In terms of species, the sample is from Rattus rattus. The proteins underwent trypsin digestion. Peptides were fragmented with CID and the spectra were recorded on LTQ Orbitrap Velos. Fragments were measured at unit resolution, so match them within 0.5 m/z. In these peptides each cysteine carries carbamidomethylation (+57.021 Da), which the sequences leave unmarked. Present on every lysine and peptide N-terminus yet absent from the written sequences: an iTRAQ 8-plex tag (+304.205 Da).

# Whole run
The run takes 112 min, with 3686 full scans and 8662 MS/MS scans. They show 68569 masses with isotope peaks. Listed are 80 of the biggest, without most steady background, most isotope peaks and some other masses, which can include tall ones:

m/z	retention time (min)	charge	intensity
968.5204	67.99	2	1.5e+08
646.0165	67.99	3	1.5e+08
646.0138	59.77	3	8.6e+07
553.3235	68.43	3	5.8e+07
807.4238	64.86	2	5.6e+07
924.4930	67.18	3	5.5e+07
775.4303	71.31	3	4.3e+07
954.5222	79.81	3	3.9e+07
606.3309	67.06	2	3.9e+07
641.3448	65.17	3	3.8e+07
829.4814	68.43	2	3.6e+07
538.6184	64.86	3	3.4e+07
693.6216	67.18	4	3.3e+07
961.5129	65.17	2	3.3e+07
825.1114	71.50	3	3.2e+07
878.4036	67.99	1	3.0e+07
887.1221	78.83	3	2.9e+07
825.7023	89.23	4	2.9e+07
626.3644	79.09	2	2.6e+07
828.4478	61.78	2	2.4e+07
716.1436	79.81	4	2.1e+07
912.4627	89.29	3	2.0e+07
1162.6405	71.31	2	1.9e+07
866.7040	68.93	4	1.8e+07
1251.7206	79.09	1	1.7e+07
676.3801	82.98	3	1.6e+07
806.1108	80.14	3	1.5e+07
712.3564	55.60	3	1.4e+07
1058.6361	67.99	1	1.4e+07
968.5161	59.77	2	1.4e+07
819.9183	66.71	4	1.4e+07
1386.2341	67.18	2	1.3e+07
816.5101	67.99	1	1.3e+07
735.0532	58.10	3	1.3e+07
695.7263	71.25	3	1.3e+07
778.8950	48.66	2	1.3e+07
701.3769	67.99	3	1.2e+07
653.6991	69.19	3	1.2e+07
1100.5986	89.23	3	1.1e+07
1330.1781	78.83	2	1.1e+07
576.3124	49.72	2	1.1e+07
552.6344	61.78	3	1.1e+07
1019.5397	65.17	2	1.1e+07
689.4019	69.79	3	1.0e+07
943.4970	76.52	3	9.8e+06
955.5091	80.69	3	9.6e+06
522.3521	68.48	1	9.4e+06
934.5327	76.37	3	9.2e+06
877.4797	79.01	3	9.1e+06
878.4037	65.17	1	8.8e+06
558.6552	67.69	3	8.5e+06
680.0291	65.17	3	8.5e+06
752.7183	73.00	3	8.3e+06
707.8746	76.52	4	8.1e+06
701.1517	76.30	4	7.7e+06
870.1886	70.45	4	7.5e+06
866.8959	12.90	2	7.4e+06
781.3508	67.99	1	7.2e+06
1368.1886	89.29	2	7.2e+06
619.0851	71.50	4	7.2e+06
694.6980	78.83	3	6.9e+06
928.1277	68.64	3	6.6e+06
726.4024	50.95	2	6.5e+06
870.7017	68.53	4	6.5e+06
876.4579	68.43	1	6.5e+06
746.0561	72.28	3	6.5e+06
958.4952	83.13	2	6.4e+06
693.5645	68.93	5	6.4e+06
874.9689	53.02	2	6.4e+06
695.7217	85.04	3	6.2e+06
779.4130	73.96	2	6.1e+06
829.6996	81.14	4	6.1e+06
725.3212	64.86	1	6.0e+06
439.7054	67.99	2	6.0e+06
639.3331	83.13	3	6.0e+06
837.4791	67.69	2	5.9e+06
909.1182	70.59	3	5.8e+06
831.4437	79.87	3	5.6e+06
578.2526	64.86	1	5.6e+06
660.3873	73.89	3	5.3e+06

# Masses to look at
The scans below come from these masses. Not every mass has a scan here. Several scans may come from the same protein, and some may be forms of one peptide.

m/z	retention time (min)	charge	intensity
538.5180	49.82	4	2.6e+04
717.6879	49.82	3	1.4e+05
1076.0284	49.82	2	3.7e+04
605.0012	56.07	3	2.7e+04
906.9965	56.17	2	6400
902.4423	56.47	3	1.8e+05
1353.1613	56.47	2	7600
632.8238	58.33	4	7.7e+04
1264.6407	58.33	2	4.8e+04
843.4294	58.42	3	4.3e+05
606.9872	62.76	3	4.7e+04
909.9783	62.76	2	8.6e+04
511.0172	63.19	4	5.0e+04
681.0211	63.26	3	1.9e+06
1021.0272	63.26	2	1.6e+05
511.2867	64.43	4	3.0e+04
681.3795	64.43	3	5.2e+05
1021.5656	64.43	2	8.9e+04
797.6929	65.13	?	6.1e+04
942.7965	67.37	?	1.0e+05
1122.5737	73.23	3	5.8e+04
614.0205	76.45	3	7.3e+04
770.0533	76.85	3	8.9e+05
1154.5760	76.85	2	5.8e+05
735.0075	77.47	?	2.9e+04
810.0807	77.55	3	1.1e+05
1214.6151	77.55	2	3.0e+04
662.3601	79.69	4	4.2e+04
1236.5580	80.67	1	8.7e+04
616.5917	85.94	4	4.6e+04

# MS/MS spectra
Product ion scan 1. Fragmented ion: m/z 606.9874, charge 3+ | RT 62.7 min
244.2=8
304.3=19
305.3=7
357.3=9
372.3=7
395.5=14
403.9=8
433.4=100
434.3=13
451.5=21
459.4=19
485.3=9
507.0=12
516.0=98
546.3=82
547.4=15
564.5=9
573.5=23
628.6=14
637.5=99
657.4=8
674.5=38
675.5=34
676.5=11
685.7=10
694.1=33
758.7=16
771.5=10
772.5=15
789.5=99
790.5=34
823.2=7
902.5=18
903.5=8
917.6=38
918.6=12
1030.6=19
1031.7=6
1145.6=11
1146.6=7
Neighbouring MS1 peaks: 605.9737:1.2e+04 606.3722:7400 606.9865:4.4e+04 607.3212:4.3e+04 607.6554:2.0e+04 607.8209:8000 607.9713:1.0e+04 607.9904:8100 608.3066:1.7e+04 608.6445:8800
Assignment: QIQDQLNELEER (high, 99%)
Identified fragments: 304.3 [y2+], 395.5 [y6++], 433.4 [b1+ or y3+], 459.4 [b5++], 507.0 [b6-H2O++ or y8-H2O++], 516.0 [y8++ or b6++], 546.3 [y4+], 547.4 [y4+ M+1], 573.5 [y9++], 628.6 [b8-H2O++ or y10-H2O++], 637.5 [y10++ or b8++], 674.5 [b3+], 675.5 [y5+], 676.5 [y5+ M+1], 694.1 [b9++ or y11++], 758.7 [b10++], 771.5 [b4-H2O+ or y6-H2O+], 772.5 [b4-NH3+ or y6-NH3+], 789.5 [y6+ or b4+], 823.2 [b11++], 902.5 [y7+], 903.5 [y7+ M+1], 917.6 [b5+], 918.6 [b5+ M+1], 1030.6 [y8+ or b6+], 1145.6 [y9+], 1146.6 [y9+ M+1]

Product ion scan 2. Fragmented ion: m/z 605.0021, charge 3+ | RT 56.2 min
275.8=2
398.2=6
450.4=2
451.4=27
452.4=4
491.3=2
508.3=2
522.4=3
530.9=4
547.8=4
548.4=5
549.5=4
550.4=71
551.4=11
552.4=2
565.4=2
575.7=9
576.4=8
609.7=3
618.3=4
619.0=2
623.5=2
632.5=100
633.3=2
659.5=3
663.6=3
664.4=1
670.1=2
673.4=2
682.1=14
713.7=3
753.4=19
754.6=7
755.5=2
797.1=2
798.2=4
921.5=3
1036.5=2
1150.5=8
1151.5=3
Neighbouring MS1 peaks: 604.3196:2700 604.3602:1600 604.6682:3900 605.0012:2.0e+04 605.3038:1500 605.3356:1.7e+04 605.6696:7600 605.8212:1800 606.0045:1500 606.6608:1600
Assignment: GEDFPAN(+0.98)NIVK (fairly high, 90%); GEDFPANN(+0.98)IVK (very low, 5%)
Identified fragments for the first candidate: 451.4 [y1+], 491.3 [b2+], 530.9 [y7++], 550.4 [y2+], 551.4 [y2+ M+1], 575.7 [b8++], 623.5 [b9-H2O++], 632.5 [b9++], 663.6 [y3+], 664.4 [y3+ M+1], 682.1 [b10++], 753.4 [b4+], 754.6 [b4+ M+1], 921.5 [b6+], 1036.5 [b7+], 1150.5 [b8+], 1151.5 [b8+ M+1]

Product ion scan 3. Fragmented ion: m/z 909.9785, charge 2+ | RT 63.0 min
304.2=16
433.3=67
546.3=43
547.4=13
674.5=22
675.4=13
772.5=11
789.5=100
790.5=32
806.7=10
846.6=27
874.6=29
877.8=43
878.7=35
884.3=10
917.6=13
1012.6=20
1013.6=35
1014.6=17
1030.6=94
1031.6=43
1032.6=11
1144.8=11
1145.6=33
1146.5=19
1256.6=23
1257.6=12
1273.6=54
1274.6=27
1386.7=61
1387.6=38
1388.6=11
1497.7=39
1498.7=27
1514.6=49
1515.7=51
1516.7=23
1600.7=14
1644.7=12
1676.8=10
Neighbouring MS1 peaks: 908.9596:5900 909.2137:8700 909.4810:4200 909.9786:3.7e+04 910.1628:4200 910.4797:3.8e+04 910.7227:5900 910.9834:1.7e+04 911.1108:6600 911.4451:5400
Same neutral mass as scan 1, in a different charge state and at about the same time. Recurring here: scan 1's b3+, b5+, y2+, y4+ and y9+.
Assignment: QIQDQLNELEER (high, 99%)
Identified fragments: 304.2 [y2+], 433.3 [b1+], 546.3 [y4+], 547.4 [y4+ M+1], 674.5 [b3+], 772.5 [b4-NH3+], 789.5 [b4+], 790.5 [b4+ M+1], 917.6 [b5+], 1012.6 [b6-H2O+ or y8-H2O+], 1013.6 [b6-NH3+ or y8-NH3+], 1030.6 [y8+], 1031.6 [y8+ M+1], 1144.8 [b7+], 1145.6 [y9+], 1146.5 [y9+ M+1], 1256.6 [y10-NH3+], 1257.6 [y10-NH3+ M+1], 1273.6 [y10+], 1274.6 [y10+ M+1], 1386.7 [y11+], 1387.6 [y11+ M+1], 1515.7 [b10+], 1516.7 [b10+ M+1]

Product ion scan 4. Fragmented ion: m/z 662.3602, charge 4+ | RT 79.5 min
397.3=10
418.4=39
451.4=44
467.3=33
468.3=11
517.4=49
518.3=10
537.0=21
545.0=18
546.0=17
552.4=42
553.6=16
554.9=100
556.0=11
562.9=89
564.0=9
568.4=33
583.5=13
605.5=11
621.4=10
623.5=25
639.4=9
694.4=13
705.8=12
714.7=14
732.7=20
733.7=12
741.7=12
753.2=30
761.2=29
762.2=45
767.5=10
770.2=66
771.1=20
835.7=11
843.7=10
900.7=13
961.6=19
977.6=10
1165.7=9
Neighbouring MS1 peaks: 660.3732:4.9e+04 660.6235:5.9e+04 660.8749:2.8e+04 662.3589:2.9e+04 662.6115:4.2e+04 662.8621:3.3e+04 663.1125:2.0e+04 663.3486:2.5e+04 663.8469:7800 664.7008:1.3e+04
Assignment: LVSQDNFGFDLP(+15.99)AVEAATK (medium, 70%)
Identified fragments: 418.4 [b1+], 451.4 [y1+], 517.4 [b2+], 518.3 [b2+ M+1], 552.4 [y2+], 553.6 [y2+ M+1], 554.9 [b7++], 583.5 [b8++], 605.5 [y3-H2O+], 623.5 [y3+], 694.4 [y4+], 714.7 [b10++], 741.7 [y11++], 762.2 [b11-H2O++], 770.2 [y12++], 843.7 [y13++], 900.7 [y14++], 961.6 [b6+], 1165.7 [b8+]

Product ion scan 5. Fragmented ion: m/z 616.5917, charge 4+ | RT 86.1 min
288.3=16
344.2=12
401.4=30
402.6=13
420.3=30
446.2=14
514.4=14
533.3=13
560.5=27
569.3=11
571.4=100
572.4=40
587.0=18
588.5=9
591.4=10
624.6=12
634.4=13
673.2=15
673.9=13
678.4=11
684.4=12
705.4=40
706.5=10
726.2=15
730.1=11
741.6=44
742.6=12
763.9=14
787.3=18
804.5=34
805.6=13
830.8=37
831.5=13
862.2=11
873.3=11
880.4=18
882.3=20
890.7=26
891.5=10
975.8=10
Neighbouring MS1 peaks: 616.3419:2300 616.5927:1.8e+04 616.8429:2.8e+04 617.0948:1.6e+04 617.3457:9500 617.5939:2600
Assignment: DLTAVSNNAGVDNFGLGLLLR (high, 99%)
Identified fragments: 288.3 [y2+], 401.4 [y3+], 420.3 [b1+], 514.4 [y4+], 533.3 [b2+], 571.4 [y5+], 572.4 [y5+ M+1], 624.6 [b10++], 634.4 [b3+], 673.2 [y13++], 673.9 [b11++], 684.4 [y6+], 705.4 [b4+], 706.5 [b4+ M+1], 730.1 [y14++], 741.6 [y7+], 742.6 [y7+ M+1], 787.3 [y15++], 804.5 [b5+], 805.6 [b5+ M+1], 830.8 [y16++], 862.2 [b14++], 890.7 [b15++], 975.8 [b17++]

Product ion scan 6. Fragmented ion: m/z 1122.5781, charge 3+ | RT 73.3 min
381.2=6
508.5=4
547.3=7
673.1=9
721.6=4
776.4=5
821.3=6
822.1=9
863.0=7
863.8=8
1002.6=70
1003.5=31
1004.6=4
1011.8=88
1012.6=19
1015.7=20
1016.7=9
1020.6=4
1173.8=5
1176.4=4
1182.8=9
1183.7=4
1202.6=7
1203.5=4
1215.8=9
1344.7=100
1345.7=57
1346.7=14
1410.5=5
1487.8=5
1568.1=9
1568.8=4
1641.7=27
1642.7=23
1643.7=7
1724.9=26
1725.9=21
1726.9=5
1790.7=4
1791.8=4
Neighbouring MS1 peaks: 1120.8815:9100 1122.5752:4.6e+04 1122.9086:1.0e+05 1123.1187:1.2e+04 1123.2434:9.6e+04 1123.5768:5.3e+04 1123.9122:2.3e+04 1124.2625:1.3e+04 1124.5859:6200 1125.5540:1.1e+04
Assignment: VNRLLDSLEPPGEPGPSTSIPENDTVDGR (fairly high, 90%)
Identified fragments: 508.5 [b6++], 547.3 [y5+], 673.1 [b9++], 721.6 [b10++], 776.4 [y7+], 821.3 [y16++], 863.0 [b13++], 1002.6 [y9+], 1003.5 [y9+ M+1], 1011.8 [y20++], 1015.7 [b6+], 1016.7 [b6+ M+1], 1173.8 [b20-H2O++], 1176.4 [y23++], 1182.8 [b20++], 1202.6 [y11+], 1203.5 [y11+ M+1], 1215.8 [b8+], 1344.7 [b9+], 1345.7 [b9+ M+1], 1410.5 [b24++], 1487.8 [y14+], 1568.1 [b27++], 1641.7 [y16+], 1642.7 [y16+ M+1], 1724.9 [b13+], 1725.9 [b13+ M+1]

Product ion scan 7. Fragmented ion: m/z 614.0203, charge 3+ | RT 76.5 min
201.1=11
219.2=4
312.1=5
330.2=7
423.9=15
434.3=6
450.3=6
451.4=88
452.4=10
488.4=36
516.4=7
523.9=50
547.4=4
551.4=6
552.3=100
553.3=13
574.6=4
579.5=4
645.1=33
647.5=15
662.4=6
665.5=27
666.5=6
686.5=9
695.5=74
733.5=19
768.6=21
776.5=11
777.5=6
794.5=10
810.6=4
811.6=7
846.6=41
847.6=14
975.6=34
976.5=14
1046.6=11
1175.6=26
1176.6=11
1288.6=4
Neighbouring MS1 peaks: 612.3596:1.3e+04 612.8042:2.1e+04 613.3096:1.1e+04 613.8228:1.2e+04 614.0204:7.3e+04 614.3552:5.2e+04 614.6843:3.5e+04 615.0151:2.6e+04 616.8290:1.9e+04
Assignment: ELDAIEAELTK (high, 99%)
Identified fragments: 423.9 [b5++], 434.3 [b1+], 451.4 [y1+], 452.4 [y1+ M+1], 488.4 [b6++], 523.9 [b7++], 547.4 [b2+], 552.3 [y2+], 553.3 [y2+ M+1], 579.5 [b8-H2O++], 645.1 [b9++], 647.5 [y9++ or y3-H2O+], 662.4 [b3+], 665.5 [y3+], 666.5 [y3+ M+1], 686.5 [b10-H2O++], 695.5 [b10++], 733.5 [b4+], 776.5 [y4-H2O+], 794.5 [y4+], 846.6 [b5+], 847.6 [b5+ M+1], 975.6 [b6+], 976.5 [b6+ M+1], 1046.6 [b7+], 1175.6 [b8+], 1176.6 [b8+ M+1], 1288.6 [b9+]

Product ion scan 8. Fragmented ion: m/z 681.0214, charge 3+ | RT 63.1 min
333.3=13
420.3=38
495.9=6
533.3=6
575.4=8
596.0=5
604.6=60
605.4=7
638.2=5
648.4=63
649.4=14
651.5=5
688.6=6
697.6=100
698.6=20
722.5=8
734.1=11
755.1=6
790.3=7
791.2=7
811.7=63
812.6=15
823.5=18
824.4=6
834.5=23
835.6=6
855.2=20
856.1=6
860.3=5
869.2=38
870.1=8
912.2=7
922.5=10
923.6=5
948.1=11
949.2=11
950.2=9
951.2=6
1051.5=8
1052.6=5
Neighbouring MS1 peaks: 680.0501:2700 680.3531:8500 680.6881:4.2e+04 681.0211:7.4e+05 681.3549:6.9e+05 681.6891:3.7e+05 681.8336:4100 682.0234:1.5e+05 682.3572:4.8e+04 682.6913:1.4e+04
Assignment: DLDADREVTFLEASR (high, 99%)
Identified fragments: 333.3 [y3+], 420.3 [b1+], 495.9 [b6++], 533.3 [b2+], 575.4 [y5+], 604.6 [y10++], 648.4 [b3+], 649.4 [b3+ M+1], 651.5 [b9-H2O++], 688.6 [y12-H2O++], 697.6 [y12++], 722.5 [y6+], 734.1 [b10++], 755.1 [y13++], 811.7 [y14++], 823.5 [y7+], 824.4 [y7+ M+1], 834.5 [b5+], 835.6 [b5+ M+1], 855.2 [b12++], 922.5 [y8+], 923.6 [y8+ M+1], 1051.5 [y9+], 1052.6 [y9+ M+1]

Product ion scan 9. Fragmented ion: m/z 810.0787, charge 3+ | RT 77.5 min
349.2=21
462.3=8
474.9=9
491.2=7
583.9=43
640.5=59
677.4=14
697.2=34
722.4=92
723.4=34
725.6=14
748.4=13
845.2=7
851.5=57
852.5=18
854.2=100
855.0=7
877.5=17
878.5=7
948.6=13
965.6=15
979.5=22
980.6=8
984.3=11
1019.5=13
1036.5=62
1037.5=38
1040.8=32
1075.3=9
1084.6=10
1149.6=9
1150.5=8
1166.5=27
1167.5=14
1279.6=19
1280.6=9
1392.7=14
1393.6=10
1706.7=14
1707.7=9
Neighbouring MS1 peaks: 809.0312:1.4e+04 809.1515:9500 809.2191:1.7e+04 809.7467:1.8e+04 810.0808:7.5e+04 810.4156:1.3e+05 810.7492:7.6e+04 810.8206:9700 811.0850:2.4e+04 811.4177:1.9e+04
Assignment: DASVAEAW(+31.99)LLGQEPYLSSR (fairly high, 90%)
Identified fragments: 349.2 [y3+], 462.3 [y4+], 474.9 [b7++], 491.2 [b2+], 583.9 [b8++], 640.5 [b9++], 677.4 [b4+], 697.2 [b10++], 722.4 [y6+], 723.4 [y6+ M+1], 725.6 [b11++], 748.4 [b5+], 845.2 [b13-H2O++], 851.5 [y7+], 852.5 [y7+ M+1], 854.2 [b13++], 877.5 [b6+], 878.5 [b6+ M+1], 948.6 [b7+], 979.5 [y8+], 980.6 [y8+ M+1], 984.3 [b15++], 1019.5 [y9-NH3+], 1036.5 [y9+], 1037.5 [y9+ M+1], 1040.8 [b16++], 1075.3 [b17-H2O++], 1149.6 [y10+], 1150.5 [y10+ M+1], 1166.5 [b8+], 1167.5 [b8+ M+1], 1279.6 [b9+], 1280.6 [b9+ M+1], 1392.7 [b10+], 1393.6 [b10+ M+1], 1706.7 [b13+], 1707.7 [b13+ M+1]

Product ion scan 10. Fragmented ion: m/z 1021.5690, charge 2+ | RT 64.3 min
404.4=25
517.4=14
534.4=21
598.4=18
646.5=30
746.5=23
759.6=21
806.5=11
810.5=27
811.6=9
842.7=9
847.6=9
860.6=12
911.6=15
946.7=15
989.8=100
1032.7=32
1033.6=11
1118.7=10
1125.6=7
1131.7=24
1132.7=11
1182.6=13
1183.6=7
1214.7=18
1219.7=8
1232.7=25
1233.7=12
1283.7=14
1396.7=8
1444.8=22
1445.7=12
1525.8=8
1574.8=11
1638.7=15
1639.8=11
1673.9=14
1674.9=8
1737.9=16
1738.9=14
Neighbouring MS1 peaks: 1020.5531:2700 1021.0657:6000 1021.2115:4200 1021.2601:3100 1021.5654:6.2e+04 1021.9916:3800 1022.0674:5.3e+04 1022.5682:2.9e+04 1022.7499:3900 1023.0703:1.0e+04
Assignment: VIELTGDVTPDM(+15.99)K (high, 99%)
Identified fragments: 404.4 [b1+], 517.4 [b2+], 598.4 [y2+], 646.5 [b3+], 759.6 [b4+], 810.5 [y4+], 811.6 [y4+ M+1], 842.7 [b5-H2O+], 860.6 [b5+], 911.6 [y5+], 1032.7 [b7+], 1033.6 [b7+ M+1], 1125.6 [y7+], 1131.7 [b8+], 1132.7 [b8+ M+1], 1182.6 [y8+], 1183.6 [y8+ M+1], 1214.7 [b9-H2O+], 1232.7 [b9+], 1233.7 [b9+ M+1], 1283.7 [y9+], 1396.7 [y10+], 1444.8 [b11+], 1445.7 [b11+ M+1], 1525.8 [y11+]

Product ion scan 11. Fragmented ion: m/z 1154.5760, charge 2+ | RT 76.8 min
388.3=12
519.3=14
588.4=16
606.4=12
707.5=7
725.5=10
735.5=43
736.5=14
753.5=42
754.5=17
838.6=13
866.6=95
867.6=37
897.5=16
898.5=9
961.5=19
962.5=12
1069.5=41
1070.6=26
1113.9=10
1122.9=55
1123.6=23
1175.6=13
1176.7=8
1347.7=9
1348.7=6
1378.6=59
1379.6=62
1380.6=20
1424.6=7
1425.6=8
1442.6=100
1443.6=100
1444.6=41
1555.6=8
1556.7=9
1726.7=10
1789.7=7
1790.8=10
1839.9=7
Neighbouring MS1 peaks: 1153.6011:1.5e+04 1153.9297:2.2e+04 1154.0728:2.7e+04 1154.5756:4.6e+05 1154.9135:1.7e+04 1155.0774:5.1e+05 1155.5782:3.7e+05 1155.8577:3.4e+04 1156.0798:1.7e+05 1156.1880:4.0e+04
Assignment: TISFIPPDGDFELM(+15.99)SYR (fairly high, 90%)
Identified fragments: 519.3 [b2+], 588.4 [b3-H2O+], 606.4 [b3+], 725.5 [a4+], 735.5 [b4-H2O+], 736.5 [b4-H2O+ M+1], 753.5 [b4+], 754.5 [b4+ M+1], 838.6 [a5+], 866.6 [b5+], 867.6 [b5+ M+1], 961.5 [y7+], 962.5 [y7+ M+1], 1175.6 [b8+], 1176.7 [b8+ M+1], 1347.7 [b10+], 1348.7 [b10+ M+1], 1424.6 [y12-H2O+], 1425.6 [y12-NH3+], 1442.6 [y12+], 1443.6 [y12+ M+1], 1555.6 [y13+], 1556.7 [y13+ M+1], 1789.7 [y15+]

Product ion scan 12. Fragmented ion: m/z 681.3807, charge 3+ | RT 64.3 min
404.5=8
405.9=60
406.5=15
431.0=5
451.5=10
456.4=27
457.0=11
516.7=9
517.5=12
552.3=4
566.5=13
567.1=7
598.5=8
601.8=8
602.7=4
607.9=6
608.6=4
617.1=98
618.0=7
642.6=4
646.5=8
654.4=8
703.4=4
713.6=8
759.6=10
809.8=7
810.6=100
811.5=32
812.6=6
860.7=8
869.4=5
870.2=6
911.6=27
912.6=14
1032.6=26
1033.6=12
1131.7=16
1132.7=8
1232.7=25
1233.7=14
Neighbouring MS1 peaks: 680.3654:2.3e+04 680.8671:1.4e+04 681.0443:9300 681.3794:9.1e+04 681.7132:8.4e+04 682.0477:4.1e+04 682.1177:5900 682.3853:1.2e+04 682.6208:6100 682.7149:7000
Same neutral mass as scan 10, at another charge and at about the same time. Shared peaks include scan 10's b4+, b5+, b7+, b8+, b9+, y2+, y4+ and y5+.
Assignment: VIELTGDVTPDM(+15.99)K (high, 99%)
Identified fragments: 404.5 [b1+], 405.9 [y4++], 451.5 [y1+], 456.4 [y5++], 517.5 [b2+], 566.5 [b8++], 598.5 [y2+], 607.9 [b9-H2O++], 617.1 [b9++], 642.6 [y9++], 646.5 [b3+], 713.6 [y3+], 759.6 [b4+], 810.6 [y4+], 811.5 [y4+ M+1], 860.7 [b5+], 911.6 [y5+], 912.6 [y5+ M+1], 1032.6 [b7+], 1033.6 [b7+ M+1], 1131.7 [b8+], 1132.7 [b8+ M+1], 1232.7 [b9+], 1233.7 [b9+ M+1]

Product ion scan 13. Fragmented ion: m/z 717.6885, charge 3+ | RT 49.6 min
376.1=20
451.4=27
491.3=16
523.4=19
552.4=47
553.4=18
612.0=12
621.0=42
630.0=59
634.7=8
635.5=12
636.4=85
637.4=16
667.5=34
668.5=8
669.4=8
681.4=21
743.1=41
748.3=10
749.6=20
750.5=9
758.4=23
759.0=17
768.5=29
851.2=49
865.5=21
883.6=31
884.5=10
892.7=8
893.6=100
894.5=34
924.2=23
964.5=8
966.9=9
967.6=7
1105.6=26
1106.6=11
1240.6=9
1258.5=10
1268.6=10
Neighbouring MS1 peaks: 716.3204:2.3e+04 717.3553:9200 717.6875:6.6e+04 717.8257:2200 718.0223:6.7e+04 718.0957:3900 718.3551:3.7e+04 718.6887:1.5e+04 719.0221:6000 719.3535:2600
Assignment: AM(+15.99)LPCPDYDTDTK (high, 99%)
Identified fragments: 451.4 [y1+], 523.4 [b2+], 552.4 [y2+], 621.0 [y8-H2O++], 630.0 [y8++], 634.7 [b8++], 636.4 [b3+], 637.4 [b3+ M+1], 667.5 [y3+], 668.5 [y3+ M+1], 743.1 [b10++], 749.6 [y10-H2O++], 758.4 [y10++], 768.5 [y4+], 851.2 [b12++], 865.5 [y5-H2O+ or a5+], 883.6 [y5+], 884.5 [y5+ M+1], 893.6 [b5+], 894.5 [b5+ M+1], 1105.6 [b7+], 1106.6 [b7+ M+1], 1268.6 [b8+]

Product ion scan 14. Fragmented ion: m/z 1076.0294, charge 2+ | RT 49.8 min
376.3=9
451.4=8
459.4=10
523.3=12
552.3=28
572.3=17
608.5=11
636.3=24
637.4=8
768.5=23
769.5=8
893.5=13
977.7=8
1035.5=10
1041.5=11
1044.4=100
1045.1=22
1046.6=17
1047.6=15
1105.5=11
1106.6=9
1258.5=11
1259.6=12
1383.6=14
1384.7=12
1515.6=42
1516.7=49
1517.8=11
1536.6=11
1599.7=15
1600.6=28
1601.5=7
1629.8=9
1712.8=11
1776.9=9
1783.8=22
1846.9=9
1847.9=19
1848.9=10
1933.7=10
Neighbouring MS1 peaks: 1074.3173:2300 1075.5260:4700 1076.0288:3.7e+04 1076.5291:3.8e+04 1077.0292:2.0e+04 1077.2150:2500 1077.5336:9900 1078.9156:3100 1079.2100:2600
The same neutral mass as scan 13, at another charge and at about the same time. Shared peaks include scan 13's b2+, b3+, b5+, b7+, y1+, y2+ and y4+.
Assignment: AM(+15.99)LPCPDYDTDTK (high, 99%)
Identified fragments: 376.3 [b1+], 451.4 [y1+], 523.3 [b2+], 552.3 [y2+], 572.3 [y7-H2O++], 608.5 [a3+], 636.3 [b3+], 637.4 [b3+ M+1], 768.5 [y4+], 769.5 [y4+ M+1], 893.5 [b5+], 1046.6 [y6+], 1105.5 [b7+], 1106.6 [b7+ M+1], 1258.5 [y8+], 1383.6 [b9+], 1384.7 [b9+ M+1], 1515.6 [y10+], 1516.7 [y10+ M+1], 1599.7 [b11+]

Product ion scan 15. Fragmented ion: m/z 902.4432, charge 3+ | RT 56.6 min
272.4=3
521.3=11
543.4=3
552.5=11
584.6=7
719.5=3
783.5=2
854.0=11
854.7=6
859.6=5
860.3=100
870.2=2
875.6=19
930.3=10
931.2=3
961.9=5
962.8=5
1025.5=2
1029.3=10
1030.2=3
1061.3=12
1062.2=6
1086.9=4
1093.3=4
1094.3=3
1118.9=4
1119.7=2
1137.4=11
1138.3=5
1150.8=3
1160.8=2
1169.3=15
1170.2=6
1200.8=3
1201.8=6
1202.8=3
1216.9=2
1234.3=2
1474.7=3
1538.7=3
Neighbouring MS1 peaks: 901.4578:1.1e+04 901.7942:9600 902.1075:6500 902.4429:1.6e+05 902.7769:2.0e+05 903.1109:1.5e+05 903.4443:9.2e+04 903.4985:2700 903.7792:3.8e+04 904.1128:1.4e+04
Assignment: TDM(+15.99)DNQIVVSDYAQM(+15.99)DRVLR (fairly high, 90%)
Identified fragments: 272.4 [y4++], 521.3 [b2+], 543.4 [y4+], 584.6 [y9++], 783.5 [b4+], 961.9 [y16++], 1025.5 [b6+], 1093.3 [y18++], 1538.7 [b11+]

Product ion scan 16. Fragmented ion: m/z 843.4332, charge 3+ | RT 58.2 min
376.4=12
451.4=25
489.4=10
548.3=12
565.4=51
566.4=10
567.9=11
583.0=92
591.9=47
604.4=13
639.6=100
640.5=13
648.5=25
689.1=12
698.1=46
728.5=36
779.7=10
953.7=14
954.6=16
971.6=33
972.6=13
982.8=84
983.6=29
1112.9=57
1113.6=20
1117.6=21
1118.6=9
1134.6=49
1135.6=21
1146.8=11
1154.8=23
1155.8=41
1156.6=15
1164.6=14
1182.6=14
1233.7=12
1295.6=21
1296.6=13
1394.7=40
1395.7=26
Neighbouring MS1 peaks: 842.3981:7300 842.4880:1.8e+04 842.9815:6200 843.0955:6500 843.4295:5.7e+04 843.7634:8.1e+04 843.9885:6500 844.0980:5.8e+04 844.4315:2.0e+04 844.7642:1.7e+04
Assignment: ALDSDM(+15.99)QTLVYENYNK (high, 99%)
Identified fragments: 376.4 [b1+], 451.4 [y1+], 489.4 [b2+], 548.3 [y2-NH3+], 565.4 [y2+], 566.4 [y2+ M+1], 567.9 [y6++], 583.0 [b8-H2O++], 591.9 [b8++], 604.4 [b3+], 639.6 [b9-H2O++], 648.5 [b9++], 689.1 [b10-H2O++], 698.1 [b10++], 728.5 [y3+], 779.7 [b11++ or y10-H2O++], 971.6 [y5+], 972.6 [y5+ M+1], 982.8 [b14++], 1117.6 [y6-NH3+], 1118.6 [y6-NH3+ M+1], 1134.6 [y6+], 1135.6 [y6+ M+1], 1164.6 [b8-H2O+], 1182.6 [b8+], 1233.7 [y7+], 1295.6 [b9+], 1296.6 [b9+ M+1], 1394.7 [b10+], 1395.7 [b10+ M+1]

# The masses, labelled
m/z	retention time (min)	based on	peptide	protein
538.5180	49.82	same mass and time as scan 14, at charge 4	AM(+15.99)LPCPDYDTDTK	Ascc3
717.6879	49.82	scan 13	AM(+15.99)LPCPDYDTDTK	Ascc3
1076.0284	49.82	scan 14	AM(+15.99)LPCPDYDTDTK	Ascc3
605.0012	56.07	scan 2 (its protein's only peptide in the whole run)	GEDFPAN(+0.98)NIVK (site uncertain)	Ssr1 (rests on one peptide)
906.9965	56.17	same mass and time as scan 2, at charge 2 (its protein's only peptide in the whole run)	GEDFPAN(+0.98)NIVK (site uncertain)	Ssr1 (rests on one peptide)
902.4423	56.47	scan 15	TDM(+15.99)DNQIVVSDYAQM(+15.99)DRVLR	Cct4
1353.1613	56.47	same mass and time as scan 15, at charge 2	TDM(+15.99)DNQIVVSDYAQM(+15.99)DRVLR	Cct4
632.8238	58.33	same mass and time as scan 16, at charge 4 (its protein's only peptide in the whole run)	ALDSDM(+15.99)QTLVYENYNK	Vps51 (rests on one peptide)
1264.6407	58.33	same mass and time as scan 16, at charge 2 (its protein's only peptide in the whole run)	ALDSDM(+15.99)QTLVYENYNK	Vps51 (rests on one peptide)
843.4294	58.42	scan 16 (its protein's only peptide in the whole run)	ALDSDM(+15.99)QTLVYENYNK	Vps51 (rests on one peptide)
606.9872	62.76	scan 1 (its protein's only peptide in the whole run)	QIQDQLNELEER	Rtf1 (rests on one peptide)
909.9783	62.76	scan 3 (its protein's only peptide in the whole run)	QIQDQLNELEER	Rtf1 (rests on one peptide)
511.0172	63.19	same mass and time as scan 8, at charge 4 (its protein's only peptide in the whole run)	DLDADREVTFLEASR	Rab4a (rests on one peptide)
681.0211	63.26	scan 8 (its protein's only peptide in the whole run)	DLDADREVTFLEASR	Rab4a (rests on one peptide)
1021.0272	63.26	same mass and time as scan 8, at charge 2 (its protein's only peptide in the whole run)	DLDADREVTFLEASR	Rab4a (rests on one peptide)
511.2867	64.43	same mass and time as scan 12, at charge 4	VIELTGDVTPDM(+15.99)K	Ascc3
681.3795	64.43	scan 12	VIELTGDVTPDM(+15.99)K	Ascc3
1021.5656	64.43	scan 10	VIELTGDVTPDM(+15.99)K	Ascc3
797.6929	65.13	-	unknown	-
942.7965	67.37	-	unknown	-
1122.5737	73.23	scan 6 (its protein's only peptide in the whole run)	VNRLLDSLEPPGEPGPSTSIPENDTVDGR	Tfg (rests on one peptide)
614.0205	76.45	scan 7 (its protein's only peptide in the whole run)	ELDAIEAELTK	Haus1 (rests on one peptide)
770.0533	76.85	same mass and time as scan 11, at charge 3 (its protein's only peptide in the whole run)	TISFIPPDGDFELM(+15.99)SYR	Ap1m2 (rests on one peptide)
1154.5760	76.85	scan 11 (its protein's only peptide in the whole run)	TISFIPPDGDFELM(+15.99)SYR	Ap1m2 (rests on one peptide)
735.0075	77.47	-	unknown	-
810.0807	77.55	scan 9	DASVAEAW(+31.99)LLGQEPYLSSR	Sptbn1
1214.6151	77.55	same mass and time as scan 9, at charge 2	DASVAEAW(+31.99)LLGQEPYLSSR	Sptbn1
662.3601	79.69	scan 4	LVSQDNFGFDLP(+15.99)AVEAATK (uncertain)	Sptbn1, if the peptide is right
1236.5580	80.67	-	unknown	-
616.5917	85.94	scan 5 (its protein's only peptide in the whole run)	DLTAVSNNAGVDNFGLGLLLR	Oxct1 (rests on one peptide)

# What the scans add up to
- Scans 10, 12, 13 and 14: 2 peptides of Activating signal cointegrator 1 complex subunit 3 (Ascc3, F1LPQ2, Rattus norvegicus). These scans cover residues 1405-1417 and 1902-1914 of its 2197 residues.